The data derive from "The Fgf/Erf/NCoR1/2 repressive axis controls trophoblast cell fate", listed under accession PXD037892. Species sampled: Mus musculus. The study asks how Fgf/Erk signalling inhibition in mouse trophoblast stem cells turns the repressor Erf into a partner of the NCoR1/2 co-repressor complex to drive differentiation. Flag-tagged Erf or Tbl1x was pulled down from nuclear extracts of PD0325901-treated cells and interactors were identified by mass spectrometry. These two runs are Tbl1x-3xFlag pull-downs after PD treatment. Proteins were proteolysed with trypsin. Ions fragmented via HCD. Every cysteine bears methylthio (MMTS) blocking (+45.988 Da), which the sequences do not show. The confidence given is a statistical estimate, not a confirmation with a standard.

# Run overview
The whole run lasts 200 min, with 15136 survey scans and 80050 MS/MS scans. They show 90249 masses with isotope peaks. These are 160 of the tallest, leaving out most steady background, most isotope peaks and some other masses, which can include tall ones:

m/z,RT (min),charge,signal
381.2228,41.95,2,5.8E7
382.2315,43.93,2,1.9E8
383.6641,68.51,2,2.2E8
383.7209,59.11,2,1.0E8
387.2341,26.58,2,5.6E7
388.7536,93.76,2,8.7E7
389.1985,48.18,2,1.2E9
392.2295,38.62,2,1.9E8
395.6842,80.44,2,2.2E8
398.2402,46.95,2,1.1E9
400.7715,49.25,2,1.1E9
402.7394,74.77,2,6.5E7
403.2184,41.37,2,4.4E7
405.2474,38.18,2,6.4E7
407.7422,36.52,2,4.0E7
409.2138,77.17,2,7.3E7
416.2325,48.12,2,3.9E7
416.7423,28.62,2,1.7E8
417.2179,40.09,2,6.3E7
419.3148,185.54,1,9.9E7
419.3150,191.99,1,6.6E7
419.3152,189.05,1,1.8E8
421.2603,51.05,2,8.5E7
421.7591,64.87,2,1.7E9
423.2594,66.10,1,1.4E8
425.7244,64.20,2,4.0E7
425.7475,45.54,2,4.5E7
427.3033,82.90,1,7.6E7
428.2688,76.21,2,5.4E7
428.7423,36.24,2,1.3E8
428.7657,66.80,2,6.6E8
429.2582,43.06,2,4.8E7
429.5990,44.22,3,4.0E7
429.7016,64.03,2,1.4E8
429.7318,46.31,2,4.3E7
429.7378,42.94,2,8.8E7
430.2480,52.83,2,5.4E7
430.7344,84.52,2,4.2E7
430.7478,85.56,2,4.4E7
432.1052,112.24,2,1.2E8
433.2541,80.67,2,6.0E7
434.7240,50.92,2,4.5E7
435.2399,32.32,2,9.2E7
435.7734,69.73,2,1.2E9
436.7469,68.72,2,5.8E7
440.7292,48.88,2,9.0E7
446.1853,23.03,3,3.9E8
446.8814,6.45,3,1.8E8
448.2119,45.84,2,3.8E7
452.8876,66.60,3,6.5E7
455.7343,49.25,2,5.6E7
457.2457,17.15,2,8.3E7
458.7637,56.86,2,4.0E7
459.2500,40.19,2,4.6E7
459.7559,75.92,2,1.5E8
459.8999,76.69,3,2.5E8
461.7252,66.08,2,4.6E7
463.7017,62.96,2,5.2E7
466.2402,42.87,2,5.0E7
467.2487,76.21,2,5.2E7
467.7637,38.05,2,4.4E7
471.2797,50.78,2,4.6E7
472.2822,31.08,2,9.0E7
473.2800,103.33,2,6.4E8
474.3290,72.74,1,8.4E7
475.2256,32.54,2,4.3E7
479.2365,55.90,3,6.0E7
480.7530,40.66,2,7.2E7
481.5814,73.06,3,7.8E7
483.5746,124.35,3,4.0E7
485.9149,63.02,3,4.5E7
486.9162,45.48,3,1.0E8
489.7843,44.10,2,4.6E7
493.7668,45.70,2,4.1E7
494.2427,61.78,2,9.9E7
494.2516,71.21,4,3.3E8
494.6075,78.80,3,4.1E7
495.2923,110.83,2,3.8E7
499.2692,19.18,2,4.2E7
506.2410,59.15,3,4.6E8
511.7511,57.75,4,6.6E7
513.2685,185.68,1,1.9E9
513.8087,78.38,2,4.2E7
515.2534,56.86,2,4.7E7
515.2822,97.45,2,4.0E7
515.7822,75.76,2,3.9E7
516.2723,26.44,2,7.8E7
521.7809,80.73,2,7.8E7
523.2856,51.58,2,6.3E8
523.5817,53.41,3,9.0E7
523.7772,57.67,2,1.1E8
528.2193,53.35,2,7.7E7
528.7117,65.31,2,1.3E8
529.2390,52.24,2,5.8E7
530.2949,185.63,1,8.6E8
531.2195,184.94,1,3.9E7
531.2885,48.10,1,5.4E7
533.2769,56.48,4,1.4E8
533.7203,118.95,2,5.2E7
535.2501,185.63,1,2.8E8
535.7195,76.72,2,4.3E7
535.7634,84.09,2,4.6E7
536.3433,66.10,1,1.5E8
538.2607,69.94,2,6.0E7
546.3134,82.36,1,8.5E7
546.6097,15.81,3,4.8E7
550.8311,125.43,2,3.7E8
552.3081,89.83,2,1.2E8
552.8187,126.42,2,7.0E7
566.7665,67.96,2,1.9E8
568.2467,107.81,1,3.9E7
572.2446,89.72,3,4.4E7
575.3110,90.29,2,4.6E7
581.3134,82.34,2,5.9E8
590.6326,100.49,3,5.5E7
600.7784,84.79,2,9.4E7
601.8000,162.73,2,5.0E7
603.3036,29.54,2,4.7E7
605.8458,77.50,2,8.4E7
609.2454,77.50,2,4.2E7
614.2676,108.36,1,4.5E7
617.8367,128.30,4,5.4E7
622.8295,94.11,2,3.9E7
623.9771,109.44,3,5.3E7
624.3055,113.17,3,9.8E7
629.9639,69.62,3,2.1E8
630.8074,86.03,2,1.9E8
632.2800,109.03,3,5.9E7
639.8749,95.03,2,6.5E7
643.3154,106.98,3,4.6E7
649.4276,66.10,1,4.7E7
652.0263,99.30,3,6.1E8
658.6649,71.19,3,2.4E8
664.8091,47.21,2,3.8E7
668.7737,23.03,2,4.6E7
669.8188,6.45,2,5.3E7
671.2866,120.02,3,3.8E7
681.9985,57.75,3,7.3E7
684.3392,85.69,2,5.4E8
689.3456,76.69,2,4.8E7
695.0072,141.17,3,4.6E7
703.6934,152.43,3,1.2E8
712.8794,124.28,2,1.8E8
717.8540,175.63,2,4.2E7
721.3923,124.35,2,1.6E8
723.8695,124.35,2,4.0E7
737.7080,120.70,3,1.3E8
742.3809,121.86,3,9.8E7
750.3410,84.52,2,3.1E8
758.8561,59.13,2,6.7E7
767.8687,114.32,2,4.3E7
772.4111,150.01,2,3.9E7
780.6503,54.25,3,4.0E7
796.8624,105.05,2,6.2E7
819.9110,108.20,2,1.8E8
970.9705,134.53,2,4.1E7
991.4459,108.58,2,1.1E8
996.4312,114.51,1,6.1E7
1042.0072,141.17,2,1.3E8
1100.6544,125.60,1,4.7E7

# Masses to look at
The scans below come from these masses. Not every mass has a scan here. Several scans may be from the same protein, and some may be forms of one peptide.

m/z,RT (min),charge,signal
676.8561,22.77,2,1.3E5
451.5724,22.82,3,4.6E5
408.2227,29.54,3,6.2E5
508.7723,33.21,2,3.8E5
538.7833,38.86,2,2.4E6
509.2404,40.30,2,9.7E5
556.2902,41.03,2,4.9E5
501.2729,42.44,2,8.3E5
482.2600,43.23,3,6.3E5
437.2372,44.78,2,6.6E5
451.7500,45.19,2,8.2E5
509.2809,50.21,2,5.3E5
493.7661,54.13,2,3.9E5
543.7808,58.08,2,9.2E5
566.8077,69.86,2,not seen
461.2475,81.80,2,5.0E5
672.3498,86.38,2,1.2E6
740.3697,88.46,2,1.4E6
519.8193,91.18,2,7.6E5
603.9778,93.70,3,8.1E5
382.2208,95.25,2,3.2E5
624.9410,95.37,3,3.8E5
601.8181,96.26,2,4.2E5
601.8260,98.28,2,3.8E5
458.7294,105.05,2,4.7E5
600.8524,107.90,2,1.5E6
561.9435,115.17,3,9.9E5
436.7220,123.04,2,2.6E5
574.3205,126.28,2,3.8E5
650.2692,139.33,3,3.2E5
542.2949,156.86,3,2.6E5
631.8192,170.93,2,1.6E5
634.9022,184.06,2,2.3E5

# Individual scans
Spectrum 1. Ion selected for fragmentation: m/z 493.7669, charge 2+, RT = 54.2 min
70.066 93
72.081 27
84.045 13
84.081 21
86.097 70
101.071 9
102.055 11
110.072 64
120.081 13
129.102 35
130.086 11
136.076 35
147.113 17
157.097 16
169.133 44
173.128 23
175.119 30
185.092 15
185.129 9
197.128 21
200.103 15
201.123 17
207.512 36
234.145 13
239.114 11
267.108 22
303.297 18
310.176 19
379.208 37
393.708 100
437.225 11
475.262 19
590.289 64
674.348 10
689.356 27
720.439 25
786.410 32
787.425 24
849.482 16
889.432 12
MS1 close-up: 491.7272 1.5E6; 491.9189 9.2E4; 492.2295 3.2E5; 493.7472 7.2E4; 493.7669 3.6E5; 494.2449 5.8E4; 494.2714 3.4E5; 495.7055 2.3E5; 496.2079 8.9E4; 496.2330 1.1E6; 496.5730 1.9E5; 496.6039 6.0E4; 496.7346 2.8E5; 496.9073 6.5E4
Proposed peptides:
* ISPVDVNSR | very strong, 99%
Fragment matches: 393.708 y7^2+, 70.066 imm(P), 86.097 imm(L/I), 590.289 y5, 169.133 int(PV-CO), 786.410 y7, 175.119 y1, 689.356 y6, 72.081 imm(V), 173.128 a2, 197.128 int(PV), 475.262 y4, 201.123 b2, 157.097 int(SP-CO), 185.092 int(SP), 437.225 y8^2+

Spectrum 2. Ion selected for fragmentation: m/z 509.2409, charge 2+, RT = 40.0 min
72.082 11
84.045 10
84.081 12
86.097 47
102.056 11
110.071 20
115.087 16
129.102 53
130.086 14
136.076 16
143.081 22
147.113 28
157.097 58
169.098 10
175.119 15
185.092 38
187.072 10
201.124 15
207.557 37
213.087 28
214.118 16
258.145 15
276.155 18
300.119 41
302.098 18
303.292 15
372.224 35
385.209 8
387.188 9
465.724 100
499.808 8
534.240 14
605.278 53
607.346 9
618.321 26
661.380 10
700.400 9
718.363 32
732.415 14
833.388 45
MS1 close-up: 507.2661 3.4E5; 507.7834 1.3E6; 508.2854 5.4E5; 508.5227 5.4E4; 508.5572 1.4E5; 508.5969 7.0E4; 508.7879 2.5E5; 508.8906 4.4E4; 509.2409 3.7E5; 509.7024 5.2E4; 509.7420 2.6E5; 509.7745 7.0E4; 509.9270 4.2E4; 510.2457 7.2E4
Proposed peptides:
* SPDLAEEEK | very strong, 99%
Fragment matches: 465.724 y8^2+, 157.097 a2, 605.278 y5, 129.102 y1-H2O, 86.097 imm(L/I), 833.388 y7, 300.119 b3, 185.092 b2, 718.363 y6, 147.113 y1, 213.087 int(PD), 276.155 y2, 258.145 y2-H2O, 534.240 y4, 130.086 y1-NH3, 84.081 imm(K-NH3), 102.056 imm(E), 84.045 imm(E-H2O), 387.188 y3-H2O

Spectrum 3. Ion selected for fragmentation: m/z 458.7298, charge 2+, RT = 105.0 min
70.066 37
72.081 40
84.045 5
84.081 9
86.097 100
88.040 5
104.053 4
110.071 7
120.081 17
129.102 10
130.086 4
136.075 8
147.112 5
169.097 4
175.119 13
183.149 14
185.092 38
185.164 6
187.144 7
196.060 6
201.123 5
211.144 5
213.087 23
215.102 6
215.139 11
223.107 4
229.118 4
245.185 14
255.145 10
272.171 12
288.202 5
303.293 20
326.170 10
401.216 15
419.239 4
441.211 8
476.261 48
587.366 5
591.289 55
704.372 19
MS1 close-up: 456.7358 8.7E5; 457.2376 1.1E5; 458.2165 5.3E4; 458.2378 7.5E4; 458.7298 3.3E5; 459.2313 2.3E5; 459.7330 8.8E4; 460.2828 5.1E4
Proposed peptides:
* DPLDGFPR | very strong, 99%
Fragment matches: 86.097 imm(L/I), 591.289 y5, 476.261 y4, 185.092 a2, 70.066 imm(P), 213.087 b2, 704.372 y6, 120.081 imm(F), 401.216 y7^2+, 183.149 int(PL-CO), 175.119 y1, 272.171 y2, 255.145 y2-NH3, 326.170 b3, 88.040 a1, 211.144 int(PL), 201.123 int(LD-CO), 419.239 y3, 229.118 int(LD)

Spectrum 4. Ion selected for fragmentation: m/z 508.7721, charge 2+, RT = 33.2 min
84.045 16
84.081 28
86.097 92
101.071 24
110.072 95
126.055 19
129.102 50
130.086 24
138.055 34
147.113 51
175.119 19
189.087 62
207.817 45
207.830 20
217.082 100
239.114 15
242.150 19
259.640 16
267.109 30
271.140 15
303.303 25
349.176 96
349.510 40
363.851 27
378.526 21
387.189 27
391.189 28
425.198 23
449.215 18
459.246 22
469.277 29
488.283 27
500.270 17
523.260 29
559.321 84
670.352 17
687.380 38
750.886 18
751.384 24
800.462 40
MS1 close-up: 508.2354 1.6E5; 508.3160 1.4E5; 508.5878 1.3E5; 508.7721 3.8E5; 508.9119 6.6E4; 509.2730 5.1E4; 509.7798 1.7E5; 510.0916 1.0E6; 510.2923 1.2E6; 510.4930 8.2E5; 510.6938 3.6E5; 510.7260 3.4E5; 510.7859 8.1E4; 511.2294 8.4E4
Proposed peptides:
* SELQAAQAAK | very strong, 99%
Fragment matches: 217.082 b2, 86.097 imm(L/I), 559.321 y6, 189.087 a2, 147.113 y1, 129.102 y1-H2O, 800.462 y8, 687.380 y7, 84.081 imm(K-NH3), 488.283 y5, 101.071 imm(Q), 130.086 y1-NH3, 670.352 y7-NH3, 84.045 imm(E-H2O), 271.140 int(QAA)

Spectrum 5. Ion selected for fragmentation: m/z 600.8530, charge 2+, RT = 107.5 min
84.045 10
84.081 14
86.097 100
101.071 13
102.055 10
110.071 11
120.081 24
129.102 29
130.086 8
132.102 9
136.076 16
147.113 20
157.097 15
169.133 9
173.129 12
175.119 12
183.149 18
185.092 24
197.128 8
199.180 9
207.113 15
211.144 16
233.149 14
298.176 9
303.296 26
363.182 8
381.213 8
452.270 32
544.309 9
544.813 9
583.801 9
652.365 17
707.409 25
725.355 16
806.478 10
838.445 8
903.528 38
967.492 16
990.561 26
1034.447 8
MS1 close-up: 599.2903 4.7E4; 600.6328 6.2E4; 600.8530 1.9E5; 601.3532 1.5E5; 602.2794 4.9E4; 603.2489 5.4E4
Proposed peptides:
* LPSPVFAQTLK | very strong, 99%
Fragment matches: 86.097 imm(L/I), 903.528 y8, 452.270 y8^2+, 129.102 y1-H2O, 990.561 y9, 707.409 y6, 120.081 imm(F), 185.092 int(PS), 147.113 y1, 183.149 a2, 211.144 b2, 157.097 int(PS-CO), 84.081 imm(K-NH3), 101.071 imm(Q), 806.478 y7, 84.045 imm(Q-NH3), 298.176 b3, 544.813 y10^2+ isotope, 169.133 int(PV-CO), 544.309 y10^2+, 130.086 y1-NH3, 197.128 int(PV), 381.213 int(PSPV)

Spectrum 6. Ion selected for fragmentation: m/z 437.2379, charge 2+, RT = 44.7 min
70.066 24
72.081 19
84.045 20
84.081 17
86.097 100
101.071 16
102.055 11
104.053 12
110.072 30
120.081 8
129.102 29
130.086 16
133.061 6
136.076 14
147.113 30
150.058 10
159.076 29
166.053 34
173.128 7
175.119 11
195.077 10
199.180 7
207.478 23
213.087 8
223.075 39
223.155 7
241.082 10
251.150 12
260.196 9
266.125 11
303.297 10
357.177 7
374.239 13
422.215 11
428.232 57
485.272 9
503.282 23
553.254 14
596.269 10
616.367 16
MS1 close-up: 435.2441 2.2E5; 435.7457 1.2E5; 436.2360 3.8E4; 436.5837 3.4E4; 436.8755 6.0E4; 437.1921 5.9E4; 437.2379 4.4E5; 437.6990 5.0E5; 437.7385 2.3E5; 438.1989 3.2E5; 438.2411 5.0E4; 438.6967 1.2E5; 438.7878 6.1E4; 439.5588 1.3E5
Proposed peptides:
* QELENLK | very strong, 99%
Fragment matches: 86.097 imm(L/I), 428.232 prec-H2O^2+, 147.113 y1, 129.102 y1-H2O, 503.282 y4, 84.045 imm(E-H2O), 84.081 imm(K-NH3), 101.071 a1, 130.086 y1-NH3, 616.367 y5, 374.239 y3, 102.055 imm(E), 241.082 b2-NH3, 596.269 b5-H2O, 485.272 y4-H2O, 260.196 y2, 357.177 int(LEN)

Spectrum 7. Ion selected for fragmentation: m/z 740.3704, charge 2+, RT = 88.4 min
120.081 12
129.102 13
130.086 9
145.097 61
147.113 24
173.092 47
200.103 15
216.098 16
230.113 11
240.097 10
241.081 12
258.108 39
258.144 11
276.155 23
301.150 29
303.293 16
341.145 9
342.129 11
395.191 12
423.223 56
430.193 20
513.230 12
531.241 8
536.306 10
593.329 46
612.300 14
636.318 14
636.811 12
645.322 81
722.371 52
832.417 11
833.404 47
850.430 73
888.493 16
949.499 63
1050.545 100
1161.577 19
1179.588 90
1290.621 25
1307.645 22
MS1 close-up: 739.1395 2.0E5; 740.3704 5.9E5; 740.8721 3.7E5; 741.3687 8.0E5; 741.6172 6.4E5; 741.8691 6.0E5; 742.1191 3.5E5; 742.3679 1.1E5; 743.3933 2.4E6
Proposed peptides:
* TAQETVQEGIFEK | very strong, 99%
Fragment matches: 1050.545 y9, 1179.588 y10, 645.322 y11-H2O^2+, 850.430 y7, 949.499 y8, 145.097 a2, 423.223 y3, 722.371 y6, 833.404 y7-NH3, 173.092 b2, 593.329 y5, 258.108 int(QE), 301.150 b3, 1290.621 y11-NH3, 147.113 y1, 276.155 y2, 1307.645 y11, 430.193 b4, 1161.577 y10-H2O, 200.103 int(AQ), 612.300 b6-H2O, 129.102 y1-H2O, 120.081 imm(F), 513.230 b5-H2O, 832.417 y7-H2O, 258.144 y2-H2O, 230.113 int(QE-CO), 240.097 int(QE-H2O), 536.306 y4, 130.086 y1-NH3, 531.241 b5

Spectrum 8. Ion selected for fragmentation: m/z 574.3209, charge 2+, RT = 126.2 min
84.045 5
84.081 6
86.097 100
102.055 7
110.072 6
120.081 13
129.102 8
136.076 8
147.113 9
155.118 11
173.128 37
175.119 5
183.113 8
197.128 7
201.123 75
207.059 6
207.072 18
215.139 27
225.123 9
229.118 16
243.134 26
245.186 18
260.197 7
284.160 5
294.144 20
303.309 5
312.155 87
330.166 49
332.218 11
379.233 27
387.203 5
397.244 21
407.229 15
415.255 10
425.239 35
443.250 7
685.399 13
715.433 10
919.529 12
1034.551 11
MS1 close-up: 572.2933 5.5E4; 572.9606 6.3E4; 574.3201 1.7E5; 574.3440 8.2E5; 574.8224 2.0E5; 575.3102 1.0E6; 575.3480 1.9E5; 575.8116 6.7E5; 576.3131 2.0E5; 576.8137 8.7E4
Proposed peptides:
* LDGFNELVIK | very strong, 99%
Fragment matches: 86.097 imm(L/I), 201.123 a2, 229.118 b2, 120.081 imm(F), 919.529 y8, 1034.551 y9, 715.433 y6, 147.113 y1, 129.102 y1-H2O, 102.055 imm(E), 260.197 y2, 84.081 imm(K-NH3), 84.045 imm(E-H2O)

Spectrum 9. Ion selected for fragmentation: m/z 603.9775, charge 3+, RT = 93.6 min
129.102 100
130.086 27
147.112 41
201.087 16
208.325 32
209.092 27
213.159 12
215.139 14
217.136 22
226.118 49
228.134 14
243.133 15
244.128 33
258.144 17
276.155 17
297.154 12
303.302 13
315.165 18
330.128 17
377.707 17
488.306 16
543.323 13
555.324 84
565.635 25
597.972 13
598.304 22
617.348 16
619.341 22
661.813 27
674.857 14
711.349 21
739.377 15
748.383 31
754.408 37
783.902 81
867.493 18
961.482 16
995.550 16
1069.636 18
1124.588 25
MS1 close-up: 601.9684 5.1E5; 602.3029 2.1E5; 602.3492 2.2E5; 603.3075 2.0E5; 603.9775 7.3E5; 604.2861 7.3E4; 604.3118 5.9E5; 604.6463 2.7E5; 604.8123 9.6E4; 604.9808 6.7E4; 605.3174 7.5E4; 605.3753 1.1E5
Proposed peptides:
* DKAEEIEQLHEVIEK | very strong, 99%
Fragment matches: 129.102 y1-H2O, 783.902 y13^2+, 226.118 b2-H2O, 147.112 y1, 754.408 y6, 244.128 b2, 748.383 y12^2+, 130.086 y1-NH3, 661.813 b11^2+, 1124.588 y9, 565.635 y14^3+, 598.304 prec-NH3^3+, 619.341 y10^2+, 711.349 b12^2+, 315.165 b3, 867.493 y7, 276.155 y2, 258.144 y2-H2O, 330.128 int(AEE), 377.707 y6^2+, 617.348 y5, 201.087 int(AE), 995.550 y8, 488.306 y4, 243.133 int(EI), 739.377 y12-H2O^2+, 674.857 y11-H2O^2+, 215.139 int(EI-CO), 597.972 prec-H2O^3+, 213.159 int(VI), 297.154 b3-H2O

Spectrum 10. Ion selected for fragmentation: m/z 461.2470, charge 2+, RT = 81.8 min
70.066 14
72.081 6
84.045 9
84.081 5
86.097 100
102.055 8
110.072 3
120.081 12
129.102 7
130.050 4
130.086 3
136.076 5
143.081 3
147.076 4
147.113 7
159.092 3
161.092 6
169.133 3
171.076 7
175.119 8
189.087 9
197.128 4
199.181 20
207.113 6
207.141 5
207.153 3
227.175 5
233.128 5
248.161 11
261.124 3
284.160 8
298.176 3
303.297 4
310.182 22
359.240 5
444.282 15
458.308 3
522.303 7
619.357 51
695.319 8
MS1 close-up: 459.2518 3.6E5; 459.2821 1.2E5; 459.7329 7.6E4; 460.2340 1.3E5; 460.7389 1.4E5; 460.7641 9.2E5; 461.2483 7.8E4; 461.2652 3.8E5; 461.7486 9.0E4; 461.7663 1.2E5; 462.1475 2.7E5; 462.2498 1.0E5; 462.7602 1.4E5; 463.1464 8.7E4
Proposed peptides:
* IICITNAK | moderate, 80%
Fragment matches: 86.097 imm(L/I), 199.181 a2, 695.319 y6, 129.102 y1-H2O, 147.113 y1, 84.081 imm(K-NH3), 227.175 b2, 130.086 y1-NH3

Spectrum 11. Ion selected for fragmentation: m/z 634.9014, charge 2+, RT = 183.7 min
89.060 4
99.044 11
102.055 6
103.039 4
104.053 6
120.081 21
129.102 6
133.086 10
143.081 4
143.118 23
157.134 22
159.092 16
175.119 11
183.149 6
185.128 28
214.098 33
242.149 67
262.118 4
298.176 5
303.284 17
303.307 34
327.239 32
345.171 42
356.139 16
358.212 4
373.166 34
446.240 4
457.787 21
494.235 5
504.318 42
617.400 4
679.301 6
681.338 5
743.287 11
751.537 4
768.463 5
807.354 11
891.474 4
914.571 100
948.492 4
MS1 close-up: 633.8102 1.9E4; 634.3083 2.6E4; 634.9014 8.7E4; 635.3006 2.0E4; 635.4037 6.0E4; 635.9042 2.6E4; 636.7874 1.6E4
Proposed peptides: no reliable match

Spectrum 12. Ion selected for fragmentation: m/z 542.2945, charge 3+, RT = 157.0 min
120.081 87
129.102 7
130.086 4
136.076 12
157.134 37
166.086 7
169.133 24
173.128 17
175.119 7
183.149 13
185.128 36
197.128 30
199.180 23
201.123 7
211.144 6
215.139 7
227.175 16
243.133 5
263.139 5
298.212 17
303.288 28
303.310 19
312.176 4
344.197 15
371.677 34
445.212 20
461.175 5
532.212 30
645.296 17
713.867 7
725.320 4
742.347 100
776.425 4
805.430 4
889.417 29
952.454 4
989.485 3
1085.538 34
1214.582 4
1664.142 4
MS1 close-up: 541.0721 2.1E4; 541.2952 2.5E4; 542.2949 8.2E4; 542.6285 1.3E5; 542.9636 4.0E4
Proposed peptides:
* LALLEPVFPIACHR | very strong, 99%
Fragment matches: 742.347 y6, 120.081 imm(F), 157.134 a2, 185.128 b2, 371.677 y6^2+, 1085.538 y9, 532.212 y4, 197.128 int(PV), 889.417 y7, 169.133 int(PV-CO), 199.180 int(LL-CO), 445.212 y7^2+, 645.296 y5, 298.212 b3, 227.175 int(LL), 344.197 int(PVF), 183.149 int(PI-CO), 175.119 y1, 215.139 int(LE-CO), 211.144 int(PI), 243.133 int(LE), 461.175 y3, 725.320 y6-NH3, 1214.582 y10, 312.176 y2

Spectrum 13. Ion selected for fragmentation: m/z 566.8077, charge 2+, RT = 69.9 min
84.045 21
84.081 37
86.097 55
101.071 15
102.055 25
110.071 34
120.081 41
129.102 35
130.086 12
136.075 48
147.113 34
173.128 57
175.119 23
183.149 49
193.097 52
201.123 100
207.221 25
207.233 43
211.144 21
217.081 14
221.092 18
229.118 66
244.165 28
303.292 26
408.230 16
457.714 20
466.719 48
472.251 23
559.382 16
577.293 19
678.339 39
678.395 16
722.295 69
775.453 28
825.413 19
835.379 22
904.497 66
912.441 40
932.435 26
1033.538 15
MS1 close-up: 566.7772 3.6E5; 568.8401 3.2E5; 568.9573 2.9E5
Proposed peptides:
* VEESESLIVK | very strong, 99%
Fragment matches: 201.123 a2, 229.118 b2, 904.497 y8, 86.097 imm(L/I), 84.081 imm(K-NH3), 129.102 y1-H2O, 147.113 y1, 775.453 y7, 102.055 imm(E), 84.045 imm(E-H2O), 559.382 y5, 1033.538 y9, 130.086 y1-NH3

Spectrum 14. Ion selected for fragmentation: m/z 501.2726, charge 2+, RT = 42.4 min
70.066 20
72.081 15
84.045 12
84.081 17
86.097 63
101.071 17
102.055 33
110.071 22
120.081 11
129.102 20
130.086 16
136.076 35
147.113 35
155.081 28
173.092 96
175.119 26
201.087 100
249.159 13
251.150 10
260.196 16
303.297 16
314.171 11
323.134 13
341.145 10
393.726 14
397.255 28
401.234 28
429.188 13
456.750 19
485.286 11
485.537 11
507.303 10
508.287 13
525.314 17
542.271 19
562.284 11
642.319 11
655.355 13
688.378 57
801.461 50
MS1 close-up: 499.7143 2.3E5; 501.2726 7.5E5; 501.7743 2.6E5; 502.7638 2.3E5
Proposed peptides:
* AELYQHLK | very strong, 99%
Fragment matches: 201.087 b2, 173.092 a2, 86.097 imm(L/I), 688.378 y5, 801.461 y6, 136.076 imm(Y), 147.113 y1, 102.055 imm(E), 397.255 y3, 401.234 y6^2+, 110.071 imm(H), 129.102 y1-H2O, 456.750 y7-H2O^2+, 542.271 int(LYQH), 101.071 imm(Q), 84.081 imm(K-NH3), 525.314 y4, 130.086 y1-NH3, 260.196 y2, 429.188 int(YQH), 508.287 y4-NH3, 84.045 imm(E-H2O), 314.171 b3, 507.303 y4-H2O, 251.150 int(HL)

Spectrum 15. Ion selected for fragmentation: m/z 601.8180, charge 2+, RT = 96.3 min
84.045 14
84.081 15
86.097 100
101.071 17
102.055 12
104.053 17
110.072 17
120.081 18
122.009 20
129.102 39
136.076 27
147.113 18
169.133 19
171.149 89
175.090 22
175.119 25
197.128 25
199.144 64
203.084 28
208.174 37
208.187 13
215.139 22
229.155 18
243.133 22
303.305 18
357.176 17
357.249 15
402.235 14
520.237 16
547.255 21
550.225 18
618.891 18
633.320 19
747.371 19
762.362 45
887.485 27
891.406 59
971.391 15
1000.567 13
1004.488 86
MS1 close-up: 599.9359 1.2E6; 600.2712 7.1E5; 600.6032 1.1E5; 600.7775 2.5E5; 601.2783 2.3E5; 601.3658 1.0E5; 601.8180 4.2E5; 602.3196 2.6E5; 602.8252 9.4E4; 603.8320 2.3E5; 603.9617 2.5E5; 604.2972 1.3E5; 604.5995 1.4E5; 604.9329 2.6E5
Proposed peptides:
* VVLEELESER | very strong, 99%
Fragment matches: 86.097 imm(L/I), 171.149 a2, 1004.488 y8, 199.144 b2, 891.406 y7, 762.362 y6, 175.119 y1, 215.139 int(LE-CO), 243.133 int(LE), 633.320 y5, 520.237 y4, 84.045 imm(E-H2O), 102.055 imm(E)

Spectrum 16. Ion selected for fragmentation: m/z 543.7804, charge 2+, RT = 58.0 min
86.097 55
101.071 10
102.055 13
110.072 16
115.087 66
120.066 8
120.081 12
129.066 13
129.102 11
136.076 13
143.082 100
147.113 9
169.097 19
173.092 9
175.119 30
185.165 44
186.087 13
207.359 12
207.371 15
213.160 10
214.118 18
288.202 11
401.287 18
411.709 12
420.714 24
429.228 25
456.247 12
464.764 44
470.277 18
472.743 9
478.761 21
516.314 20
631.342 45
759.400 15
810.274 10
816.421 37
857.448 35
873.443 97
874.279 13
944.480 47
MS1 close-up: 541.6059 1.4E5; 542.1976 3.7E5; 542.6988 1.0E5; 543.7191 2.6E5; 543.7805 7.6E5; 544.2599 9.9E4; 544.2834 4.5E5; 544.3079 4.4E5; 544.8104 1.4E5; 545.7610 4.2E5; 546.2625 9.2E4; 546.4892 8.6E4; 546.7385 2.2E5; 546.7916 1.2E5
Proposed peptides:
* AAAGGQDDLLR | very strong, 99%
Fragment matches: 143.082 b2, 873.443 y8, 115.087 a2, 86.097 imm(L/I), 944.480 y9, 631.342 y5, 816.421 y7, 175.119 y1, 516.314 y4, 214.118 b3, 401.287 y3, 759.400 y6, 186.087 int(GQ), 129.066 int(AG), 288.202 y2, 101.071 imm(Q), 472.743 y9^2+

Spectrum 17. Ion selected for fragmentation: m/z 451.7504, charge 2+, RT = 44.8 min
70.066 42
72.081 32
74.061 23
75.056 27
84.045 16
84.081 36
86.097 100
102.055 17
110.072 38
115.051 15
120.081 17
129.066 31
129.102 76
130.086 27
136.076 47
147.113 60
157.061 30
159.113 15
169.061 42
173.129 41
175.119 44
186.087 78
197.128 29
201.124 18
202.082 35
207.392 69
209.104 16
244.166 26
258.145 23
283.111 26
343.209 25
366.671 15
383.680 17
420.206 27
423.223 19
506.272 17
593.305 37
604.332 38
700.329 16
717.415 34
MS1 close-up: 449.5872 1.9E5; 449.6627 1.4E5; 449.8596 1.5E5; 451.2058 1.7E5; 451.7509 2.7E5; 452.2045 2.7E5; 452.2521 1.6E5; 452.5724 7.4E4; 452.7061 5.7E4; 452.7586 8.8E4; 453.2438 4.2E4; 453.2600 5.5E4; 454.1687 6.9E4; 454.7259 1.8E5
Proposed peptides:
* GQLSELQK | strong, 90%
Fragment matches: 86.097 imm(L/I), 186.087 b2, 129.102 y1-H2O, 147.113 y1, 169.061 b2-NH3, 604.332 y5, 84.081 imm(K-NH3), 717.415 y6, 130.086 y1-NH3, 258.145 y2-NH3, 102.055 imm(E), 84.045 imm(E-H2O)

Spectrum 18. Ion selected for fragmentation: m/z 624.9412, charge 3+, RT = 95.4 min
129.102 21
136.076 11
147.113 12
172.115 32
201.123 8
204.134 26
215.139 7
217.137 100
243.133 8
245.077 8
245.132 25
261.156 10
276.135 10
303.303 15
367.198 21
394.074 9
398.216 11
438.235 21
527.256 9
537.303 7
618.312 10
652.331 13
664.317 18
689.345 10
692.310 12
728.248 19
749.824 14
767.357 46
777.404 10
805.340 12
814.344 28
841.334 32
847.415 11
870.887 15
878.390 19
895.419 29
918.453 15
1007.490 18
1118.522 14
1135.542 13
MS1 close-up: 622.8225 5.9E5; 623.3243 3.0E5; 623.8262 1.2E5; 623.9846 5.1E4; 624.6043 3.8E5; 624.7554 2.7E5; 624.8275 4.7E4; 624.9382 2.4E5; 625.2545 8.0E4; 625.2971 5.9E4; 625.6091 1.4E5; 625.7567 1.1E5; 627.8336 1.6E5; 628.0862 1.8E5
Proposed peptides:
* MLEDCVQETIHEHNK with an M+1 precursor | very strong, 99%
Fragment matches: 217.137 a2, 814.344 y13^2+, 245.132 b2, 129.102 y1-H2O, 1007.490 y8, 664.317 y5, 870.887 y14^2+, 1118.522 y9-NH3, 749.824 y12^2+, 1135.542 y9, 805.340 y13-H2O^2+, 147.113 y1, 692.310 y11^2+, 398.216 y3, 261.156 y2, 777.404 y6, 394.074 int(EDC), 527.256 y4, 243.133 int(LE), 245.077 int(ED), 215.139 int(TI)

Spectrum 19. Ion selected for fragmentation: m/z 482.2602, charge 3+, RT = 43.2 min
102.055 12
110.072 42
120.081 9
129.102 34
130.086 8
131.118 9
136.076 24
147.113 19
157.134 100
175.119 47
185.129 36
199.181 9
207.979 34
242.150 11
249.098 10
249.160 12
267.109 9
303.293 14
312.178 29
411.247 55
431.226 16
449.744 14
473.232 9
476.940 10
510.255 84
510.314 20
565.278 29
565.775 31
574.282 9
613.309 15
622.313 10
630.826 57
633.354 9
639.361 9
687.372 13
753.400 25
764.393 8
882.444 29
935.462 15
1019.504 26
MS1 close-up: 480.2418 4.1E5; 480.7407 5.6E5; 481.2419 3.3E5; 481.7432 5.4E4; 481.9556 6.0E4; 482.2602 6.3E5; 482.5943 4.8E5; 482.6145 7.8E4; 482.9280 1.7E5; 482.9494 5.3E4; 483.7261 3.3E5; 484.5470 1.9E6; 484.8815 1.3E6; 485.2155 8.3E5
Proposed peptides:
* ALLQHENEVVHR | very strong, 99%
Fragment matches: 157.134 a2, 510.255 y8^2+, 630.826 y10^2+, 411.247 y3, 175.119 y1, 110.072 imm(H), 185.129 b2, 565.775 y9-NH3^2+, 312.178 y2, 565.278 y9-H2O^2+, 882.444 y7, 1019.504 y8, 753.400 y6, 510.314 y4, 935.462 b8, 687.372 y11^2+, 102.055 imm(E), 242.150 int(LQ), 622.313 y10-NH3^2+, 249.098 int(HE-H2O), 639.361 y5, 267.109 int(HE), 574.282 y9^2+

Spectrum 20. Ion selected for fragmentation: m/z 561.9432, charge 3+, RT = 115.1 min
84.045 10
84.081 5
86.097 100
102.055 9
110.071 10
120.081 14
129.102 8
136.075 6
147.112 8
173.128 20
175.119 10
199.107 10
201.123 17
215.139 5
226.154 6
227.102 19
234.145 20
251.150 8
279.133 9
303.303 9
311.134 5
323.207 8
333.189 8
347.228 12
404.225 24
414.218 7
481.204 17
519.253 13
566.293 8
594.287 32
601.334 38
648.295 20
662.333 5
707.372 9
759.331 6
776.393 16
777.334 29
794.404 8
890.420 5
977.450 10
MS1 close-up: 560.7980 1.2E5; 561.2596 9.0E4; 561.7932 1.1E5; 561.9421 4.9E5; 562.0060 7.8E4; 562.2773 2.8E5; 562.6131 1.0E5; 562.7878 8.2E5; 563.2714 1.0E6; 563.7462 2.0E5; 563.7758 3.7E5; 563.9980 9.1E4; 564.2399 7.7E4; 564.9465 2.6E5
Proposed peptides:
* HLDDLISIEEDAGTR | very strong, 99%
Fragment matches: 86.097 imm(L/I), 594.287 b5, 777.334 y7, 404.225 y4, 173.128 int(IS-CO), 648.295 y6, 201.123 int(IS), 481.204 b4, 776.393 b7-H2O, 519.253 y5, 175.119 y1, 84.045 imm(E-H2O), 110.071 imm(H), 977.450 y9, 707.372 b6, 102.055 imm(E), 333.189 y3, 251.150 b2, 566.293 a5, 794.404 b7, 759.331 y7-H2O, 890.420 y8

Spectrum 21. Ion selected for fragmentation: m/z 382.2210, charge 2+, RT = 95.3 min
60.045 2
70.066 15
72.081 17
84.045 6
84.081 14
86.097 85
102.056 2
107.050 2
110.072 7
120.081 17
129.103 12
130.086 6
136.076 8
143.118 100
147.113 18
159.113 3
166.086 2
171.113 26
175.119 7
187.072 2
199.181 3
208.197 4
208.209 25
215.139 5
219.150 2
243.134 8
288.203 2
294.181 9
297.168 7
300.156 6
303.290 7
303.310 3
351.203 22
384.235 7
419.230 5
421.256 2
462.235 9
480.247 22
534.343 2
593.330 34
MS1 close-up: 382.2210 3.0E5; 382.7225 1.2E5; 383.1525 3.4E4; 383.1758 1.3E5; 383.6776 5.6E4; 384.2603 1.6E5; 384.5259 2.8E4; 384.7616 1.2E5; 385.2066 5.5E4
Proposed peptides:
* GLLEGFK | strong, 95%
Fragment matches: 143.118 a2, 86.097 imm(L/I), 593.330 y5, 171.113 b2, 480.247 y4, 351.203 y3, 147.113 y1, 120.081 imm(F), 84.081 imm(K-NH3), 129.103 y1-H2O, 462.235 y4-H2O, 294.181 y2, 243.134 int(LE), 297.168 y5^2+, 130.086 y1-NH3, 300.156 int(LEG), 84.045 imm(E-H2O), 215.139 int(LE-CO), 187.072 int(EG), 102.056 imm(E)

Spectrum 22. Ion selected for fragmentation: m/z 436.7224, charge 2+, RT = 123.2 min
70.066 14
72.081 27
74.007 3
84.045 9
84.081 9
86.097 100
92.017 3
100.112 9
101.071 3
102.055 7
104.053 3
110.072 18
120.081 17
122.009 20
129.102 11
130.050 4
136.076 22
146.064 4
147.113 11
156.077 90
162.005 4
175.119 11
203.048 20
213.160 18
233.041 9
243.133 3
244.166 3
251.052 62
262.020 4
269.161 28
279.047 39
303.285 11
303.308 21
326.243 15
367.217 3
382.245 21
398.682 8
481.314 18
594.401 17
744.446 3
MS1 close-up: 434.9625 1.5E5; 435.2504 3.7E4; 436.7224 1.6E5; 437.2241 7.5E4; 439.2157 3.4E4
Proposed peptides:
* CELVLIH | very strong, 99%
Fragment matches: 86.097 imm(L/I), 156.077 y1, 251.052 a2, 279.047 b2, 269.161 y2, 72.081 imm(V), 382.245 y3, 122.009 a1, 481.314 y4, 213.160 int(LV), 110.072 imm(H), 594.401 y5, 326.243 int(LVL), 84.045 imm(E-H2O), 102.055 imm(E), 243.133 int(EL)

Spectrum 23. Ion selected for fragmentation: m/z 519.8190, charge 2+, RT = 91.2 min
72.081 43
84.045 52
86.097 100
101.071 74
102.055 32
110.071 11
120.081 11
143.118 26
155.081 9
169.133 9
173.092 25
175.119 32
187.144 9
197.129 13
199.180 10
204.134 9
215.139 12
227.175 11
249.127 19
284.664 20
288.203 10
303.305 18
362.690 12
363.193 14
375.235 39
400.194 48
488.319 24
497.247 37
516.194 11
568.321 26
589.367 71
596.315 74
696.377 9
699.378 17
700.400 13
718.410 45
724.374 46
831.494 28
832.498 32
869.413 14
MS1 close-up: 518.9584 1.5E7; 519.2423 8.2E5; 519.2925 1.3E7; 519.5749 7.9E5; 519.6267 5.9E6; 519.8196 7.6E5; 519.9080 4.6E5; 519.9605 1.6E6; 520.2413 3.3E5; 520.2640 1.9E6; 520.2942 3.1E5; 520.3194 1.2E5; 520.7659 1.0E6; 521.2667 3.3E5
Proposed peptides:
* LILPEAQVR | very weak, 35%
Fragment matches: 86.097 imm(L/I), 101.071 imm(Q), 84.045 imm(E-H2O), 72.081 imm(V), 175.119 y1, 102.055 imm(E), 699.378 y6, 227.175 b2, 199.180 a2

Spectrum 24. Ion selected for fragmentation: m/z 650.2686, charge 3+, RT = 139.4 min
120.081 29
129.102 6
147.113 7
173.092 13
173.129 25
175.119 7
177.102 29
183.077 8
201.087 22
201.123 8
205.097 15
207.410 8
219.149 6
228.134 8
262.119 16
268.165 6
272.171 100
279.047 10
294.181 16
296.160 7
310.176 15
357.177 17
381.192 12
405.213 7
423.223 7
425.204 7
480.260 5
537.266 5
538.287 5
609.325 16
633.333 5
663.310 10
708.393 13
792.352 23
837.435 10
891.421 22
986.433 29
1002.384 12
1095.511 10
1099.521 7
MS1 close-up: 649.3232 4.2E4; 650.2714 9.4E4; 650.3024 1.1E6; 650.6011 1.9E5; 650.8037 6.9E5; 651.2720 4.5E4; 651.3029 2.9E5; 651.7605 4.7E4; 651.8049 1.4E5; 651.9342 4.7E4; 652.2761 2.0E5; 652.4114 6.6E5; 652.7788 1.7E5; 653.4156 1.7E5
Proposed peptides:
* TVFVVDHCPYMAESCR | weak, 60%
Fragment matches: 120.081 imm(F), 173.129 a2, 1002.384 y8, 201.123 b2, 175.119 y1

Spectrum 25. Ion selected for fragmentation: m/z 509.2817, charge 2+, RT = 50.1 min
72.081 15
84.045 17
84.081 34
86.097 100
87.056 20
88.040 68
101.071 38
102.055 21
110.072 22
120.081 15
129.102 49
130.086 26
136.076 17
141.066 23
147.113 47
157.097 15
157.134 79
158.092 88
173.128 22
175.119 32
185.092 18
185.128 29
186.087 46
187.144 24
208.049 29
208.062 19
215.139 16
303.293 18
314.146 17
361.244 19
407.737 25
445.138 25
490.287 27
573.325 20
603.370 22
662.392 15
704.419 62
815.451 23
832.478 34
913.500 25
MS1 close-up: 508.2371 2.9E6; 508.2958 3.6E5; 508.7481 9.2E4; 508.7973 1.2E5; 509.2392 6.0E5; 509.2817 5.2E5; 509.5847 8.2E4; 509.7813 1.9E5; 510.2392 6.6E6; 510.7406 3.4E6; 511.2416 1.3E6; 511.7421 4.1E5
Proposed peptides:
* NAQTIETLK | very strong, 99%
Fragment matches: 86.097 imm(L/I), 158.092 a2, 704.419 y6, 129.102 y1-H2O, 147.113 y1, 186.087 b2, 101.071 imm(Q), 84.081 imm(K-NH3), 832.478 y7, 490.287 y4, 130.086 y1-NH3, 407.737 y7-H2O^2+, 187.144 int(TI-CO), 815.451 y7-NH3, 603.370 y5, 102.055 imm(E), 87.056 a1, 361.244 y3, 314.146 b3, 84.045 imm(E-H2O), 215.139 int(TI)

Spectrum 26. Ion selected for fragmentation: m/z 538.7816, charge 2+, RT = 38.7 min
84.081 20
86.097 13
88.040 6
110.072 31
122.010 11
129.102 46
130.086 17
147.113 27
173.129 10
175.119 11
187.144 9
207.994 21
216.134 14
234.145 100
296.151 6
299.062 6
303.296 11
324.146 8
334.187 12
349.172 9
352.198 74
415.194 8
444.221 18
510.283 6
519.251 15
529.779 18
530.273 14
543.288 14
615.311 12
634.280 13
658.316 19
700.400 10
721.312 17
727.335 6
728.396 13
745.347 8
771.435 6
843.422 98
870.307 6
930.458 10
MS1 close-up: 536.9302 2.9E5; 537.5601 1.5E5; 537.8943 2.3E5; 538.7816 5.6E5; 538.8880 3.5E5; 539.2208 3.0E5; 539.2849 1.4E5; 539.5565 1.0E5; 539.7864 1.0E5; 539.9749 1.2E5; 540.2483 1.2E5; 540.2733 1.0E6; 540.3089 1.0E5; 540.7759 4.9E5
Proposed peptides:
* REEISLDSK | very strong, 99%
Fragment matches: 234.145 y2, 843.422 b7, 129.102 y1-H2O, 147.113 y1, 84.081 imm(K-NH3), 529.779 prec-H2O^2+, 130.086 y1-NH3, 216.134 y2-H2O, 530.273 prec-NH3^2+, 86.097 imm(L/I), 728.396 b6, 615.311 b5, 700.400 a6, 930.458 b8, 349.172 y3, 415.194 b3, 88.040 imm(D)
Another precursor seems to contribute: RSEAVDSCSDSQER (3+), giving 175.119 y1, 444.221 b4, 519.251 y4, 543.288 b5, 634.280 y5, 658.316 b6, 721.312 y6, 745.347 b7, 870.307 y7

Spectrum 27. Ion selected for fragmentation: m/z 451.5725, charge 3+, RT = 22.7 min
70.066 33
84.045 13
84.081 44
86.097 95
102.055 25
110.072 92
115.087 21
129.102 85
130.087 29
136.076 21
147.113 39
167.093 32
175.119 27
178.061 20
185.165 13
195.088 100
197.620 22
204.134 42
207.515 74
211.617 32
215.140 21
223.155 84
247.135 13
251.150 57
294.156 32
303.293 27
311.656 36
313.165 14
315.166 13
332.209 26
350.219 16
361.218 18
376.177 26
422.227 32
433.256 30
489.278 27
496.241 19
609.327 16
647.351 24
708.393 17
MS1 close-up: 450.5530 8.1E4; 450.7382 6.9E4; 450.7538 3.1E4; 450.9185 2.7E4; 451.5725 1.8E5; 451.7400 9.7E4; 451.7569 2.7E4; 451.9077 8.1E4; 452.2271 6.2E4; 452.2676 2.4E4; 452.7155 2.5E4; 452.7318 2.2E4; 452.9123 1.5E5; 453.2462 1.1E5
Proposed peptides:
* RQHAEELQSVR | very strong, 99%
Fragment matches: 86.097 imm(L/I), 110.072 imm(H), 311.656 b5^2+, 422.227 b3, 211.617 b3^2+, 489.278 y4, 175.119 y1, 376.177 b6^2+, 102.055 imm(E), 361.218 y3, 315.166 int(QSV), 84.045 imm(E-H2O), 247.135 b4^2+
Another precursor seems to contribute: GHVIYEGK (2+), giving 147.113 y1, 195.088 b2, 204.134 y2, 294.156 b3, 496.241 y4, 609.327 y5, 708.393 y6

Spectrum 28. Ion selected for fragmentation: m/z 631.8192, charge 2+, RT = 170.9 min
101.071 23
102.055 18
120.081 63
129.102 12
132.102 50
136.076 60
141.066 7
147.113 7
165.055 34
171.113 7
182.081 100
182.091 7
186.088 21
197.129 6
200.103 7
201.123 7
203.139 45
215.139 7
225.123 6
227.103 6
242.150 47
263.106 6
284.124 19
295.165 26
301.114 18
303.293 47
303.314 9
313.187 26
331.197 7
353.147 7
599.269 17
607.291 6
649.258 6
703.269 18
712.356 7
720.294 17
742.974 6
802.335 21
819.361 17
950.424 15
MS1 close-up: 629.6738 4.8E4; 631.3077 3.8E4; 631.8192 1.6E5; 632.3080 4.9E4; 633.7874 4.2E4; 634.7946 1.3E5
Proposed peptides: unidentified

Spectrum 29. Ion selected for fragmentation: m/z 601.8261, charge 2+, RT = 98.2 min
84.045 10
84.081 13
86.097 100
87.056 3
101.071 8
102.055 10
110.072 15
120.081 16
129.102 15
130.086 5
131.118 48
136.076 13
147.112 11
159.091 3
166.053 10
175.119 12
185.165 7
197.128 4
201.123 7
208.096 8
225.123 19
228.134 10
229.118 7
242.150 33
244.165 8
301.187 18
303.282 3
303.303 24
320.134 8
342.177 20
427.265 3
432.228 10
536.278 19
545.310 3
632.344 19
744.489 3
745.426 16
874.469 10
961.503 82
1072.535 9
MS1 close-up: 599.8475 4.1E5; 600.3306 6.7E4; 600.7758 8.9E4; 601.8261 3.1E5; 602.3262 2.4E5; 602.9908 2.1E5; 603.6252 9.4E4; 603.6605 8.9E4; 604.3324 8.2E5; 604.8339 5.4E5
Proposed peptides:
* LQSELSLMGPK | very strong, 99%
Fragment matches: 86.097 imm(L/I), 961.503 y9, 242.150 b2, 536.278 y10-H2O^2+, 225.123 b2-NH3, 632.344 y6, 301.187 y3, 745.426 y7, 129.102 y1-H2O, 84.081 imm(K-NH3), 147.112 y1, 432.228 y4, 874.469 y8, 102.055 imm(E), 84.045 imm(E-H2O), 1072.535 y10-NH3, 244.165 y2, 101.071 imm(Q), 201.123 int(LS), 130.086 y1-NH3, 545.310 y5

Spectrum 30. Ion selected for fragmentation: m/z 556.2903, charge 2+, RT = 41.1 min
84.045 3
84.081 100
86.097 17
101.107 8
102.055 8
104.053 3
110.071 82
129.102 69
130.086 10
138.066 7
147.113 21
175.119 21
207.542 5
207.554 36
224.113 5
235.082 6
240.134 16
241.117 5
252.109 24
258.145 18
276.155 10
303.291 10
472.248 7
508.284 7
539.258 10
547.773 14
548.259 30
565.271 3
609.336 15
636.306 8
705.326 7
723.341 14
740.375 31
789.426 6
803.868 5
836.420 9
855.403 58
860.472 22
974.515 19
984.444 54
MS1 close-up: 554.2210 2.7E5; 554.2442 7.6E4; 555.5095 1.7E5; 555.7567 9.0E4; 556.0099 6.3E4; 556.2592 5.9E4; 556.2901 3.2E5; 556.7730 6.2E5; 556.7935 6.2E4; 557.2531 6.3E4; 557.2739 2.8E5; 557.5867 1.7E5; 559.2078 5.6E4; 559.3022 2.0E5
Proposed peptides:
* HNAEISALEK | very strong, 99%
Fragment matches: 84.081 imm(K-NH3), 110.071 imm(H), 129.102 y1-H2O, 252.109 b2, 860.472 y8, 147.113 y1, 974.515 y9, 258.145 y2-H2O, 86.097 imm(L/I), 723.341 b7, 547.773 prec-NH3^2+, 276.155 y2, 130.086 y1-NH3, 836.420 b8, 101.107 imm(K), 102.055 imm(E), 705.326 b7-H2O, 235.082 b2-NH3, 224.113 a2, 565.271 b5, 84.045 imm(E-H2O)
Another precursor seems to contribute: KEDMTYAVR (2+), giving 175.119 y1, 508.284 y4, 609.336 y5, 740.375 y6, 855.403 y7, 984.444 y8

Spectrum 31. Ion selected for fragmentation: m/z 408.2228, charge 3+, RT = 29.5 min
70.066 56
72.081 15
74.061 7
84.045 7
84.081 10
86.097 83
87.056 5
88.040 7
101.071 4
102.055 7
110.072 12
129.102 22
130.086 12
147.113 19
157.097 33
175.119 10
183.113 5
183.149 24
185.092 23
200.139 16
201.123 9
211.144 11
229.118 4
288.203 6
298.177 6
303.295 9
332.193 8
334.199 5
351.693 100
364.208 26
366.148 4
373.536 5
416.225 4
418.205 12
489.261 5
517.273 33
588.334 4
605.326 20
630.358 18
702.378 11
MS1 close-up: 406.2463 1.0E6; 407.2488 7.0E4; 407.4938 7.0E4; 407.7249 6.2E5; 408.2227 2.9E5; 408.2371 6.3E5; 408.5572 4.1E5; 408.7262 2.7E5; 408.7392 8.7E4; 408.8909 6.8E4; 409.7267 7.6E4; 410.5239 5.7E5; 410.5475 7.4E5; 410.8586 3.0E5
Proposed peptides:
* NLEAQHQAAIK | weak, 60%
Fragment matches: 86.097 imm(L/I), 129.102 y1-H2O, 147.113 y1, 200.139 a2, 130.086 y1-NH3, 110.072 imm(H), 84.081 imm(K-NH3), 84.045 imm(E-H2O), 102.055 imm(E), 74.061 y1^2+, 489.261 y9-H2O^2+, 87.056 a1, 334.199 y6^2+, 101.071 imm(Q)

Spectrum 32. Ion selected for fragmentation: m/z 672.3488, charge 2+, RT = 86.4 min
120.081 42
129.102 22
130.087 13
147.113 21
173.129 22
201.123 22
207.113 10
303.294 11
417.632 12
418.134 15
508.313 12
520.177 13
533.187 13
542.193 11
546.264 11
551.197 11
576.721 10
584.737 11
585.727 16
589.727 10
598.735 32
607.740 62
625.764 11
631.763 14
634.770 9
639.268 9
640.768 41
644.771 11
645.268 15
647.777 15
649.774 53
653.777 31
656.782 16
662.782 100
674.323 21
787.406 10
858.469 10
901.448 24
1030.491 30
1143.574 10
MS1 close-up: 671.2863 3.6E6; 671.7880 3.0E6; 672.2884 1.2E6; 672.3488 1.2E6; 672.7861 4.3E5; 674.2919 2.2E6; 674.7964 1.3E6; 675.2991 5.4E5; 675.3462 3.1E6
Proposed peptides:
* SLIENLQENQR | very strong, 99%
Fragment matches: 1030.491 y8, 901.448 y7, 173.129 a2, 201.123 b2, 674.323 y5, 546.264 y4, 1143.574 y9, 787.406 y6

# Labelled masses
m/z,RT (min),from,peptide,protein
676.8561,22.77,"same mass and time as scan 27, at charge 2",RQHAEELQSVR,Pcnt
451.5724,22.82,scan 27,RQHAEELQSVR,Pcnt
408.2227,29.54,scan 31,NLEAQHQAAIK (uncertain),"Pcnt, if the peptide is right"
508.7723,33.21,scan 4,SELQAAQAAK,Pcnt
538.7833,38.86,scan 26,REEISLDSK,Mphosph8
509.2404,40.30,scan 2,SPDLAEEEK,Mphosph8
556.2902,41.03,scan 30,HNAEISALEK,Pcnt
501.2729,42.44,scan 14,AELYQHLK,IntS13
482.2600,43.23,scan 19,ALLQHENEVVHR,Pcnt
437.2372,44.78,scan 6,QELENLK,Pcnt (or a close relative)
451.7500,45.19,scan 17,GQLSELQK,Pcnt
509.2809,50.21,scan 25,NAQTIETLK,Pcnt
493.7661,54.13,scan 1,ISPVDVNSR,IntS13
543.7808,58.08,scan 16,AAAGGQDDLLR,Mphosph8
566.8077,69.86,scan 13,VEESESLIVK,Obsl1
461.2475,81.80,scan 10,IICITNAK (uncertain),"IntS13, if the peptide is right"
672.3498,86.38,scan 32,SLIENLQENQR,Pcnt
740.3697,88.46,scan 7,TAQETVQEGIFEK,Mphosph8
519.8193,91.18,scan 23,LILPEAQVR (only a guess),"Obsl1, if the peptide is right"
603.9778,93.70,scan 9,DKAEEIEQLHEVIEK,Pcnt
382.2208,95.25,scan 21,GLLEGFK,Pcnt
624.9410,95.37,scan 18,MLEDCVQETIHEHNK with an M+1 precursor,IntS13
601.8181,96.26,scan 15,VVLEELESER,Pcnt
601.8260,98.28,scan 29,LQSELSLMGPK,Pcnt
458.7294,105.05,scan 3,DPLDGFPR,Pcnt
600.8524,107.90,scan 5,LPSPVFAQTLK,Mphosph8
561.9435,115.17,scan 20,HLDDLISIEEDAGTR,Mphosph8
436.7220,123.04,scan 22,CELVLIH,IntS13
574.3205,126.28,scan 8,LDGFNELVIK,Pcnt
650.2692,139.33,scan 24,TVFVVDHCPYMAESCR (uncertain),"IntS13, if the peptide is right"
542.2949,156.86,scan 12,LALLEPVFPIACHR,Mphosph8
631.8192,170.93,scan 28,unlabelled,-
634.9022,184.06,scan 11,unlabelled,-

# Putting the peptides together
- Scans 1, 14, 18 and 22: 4 peptides of Integrator complex subunit 13 (IntS13, Q8QZV7). These scans cover residues 174-188, 202-208, 337-345 and 683-690 of its 732 residues. Scans 10 and 24 may belong here too.
- Scans 2, 5, 7, 12, 16, 20 and 26: 7 peptides of M-phase phosphoprotein 8 (Mphosph8, Q3TYA6). These scans cover residues 299-326, 377-387, 400-408, 467-475, 606-616 and 740-753 of its 858 residues.
- Scans 3, 4, 6, 8, 9, 15, 17, 19, 21, 25, 27, 29, 30 and 32: 14 peptides of Pericentrin (Pcnt, P48725). These scans cover residues 212-220, 704-713, 765-782, 1112-1118, 1317-1326, 1423-1434, 1444-1454, 1459-1484, 1515-1524, 2062-2069, 2291-2300 and 2379-2386 of its 2898 residues. 1 of the peptides could also come from a close relative. Scan 31 may belong here too.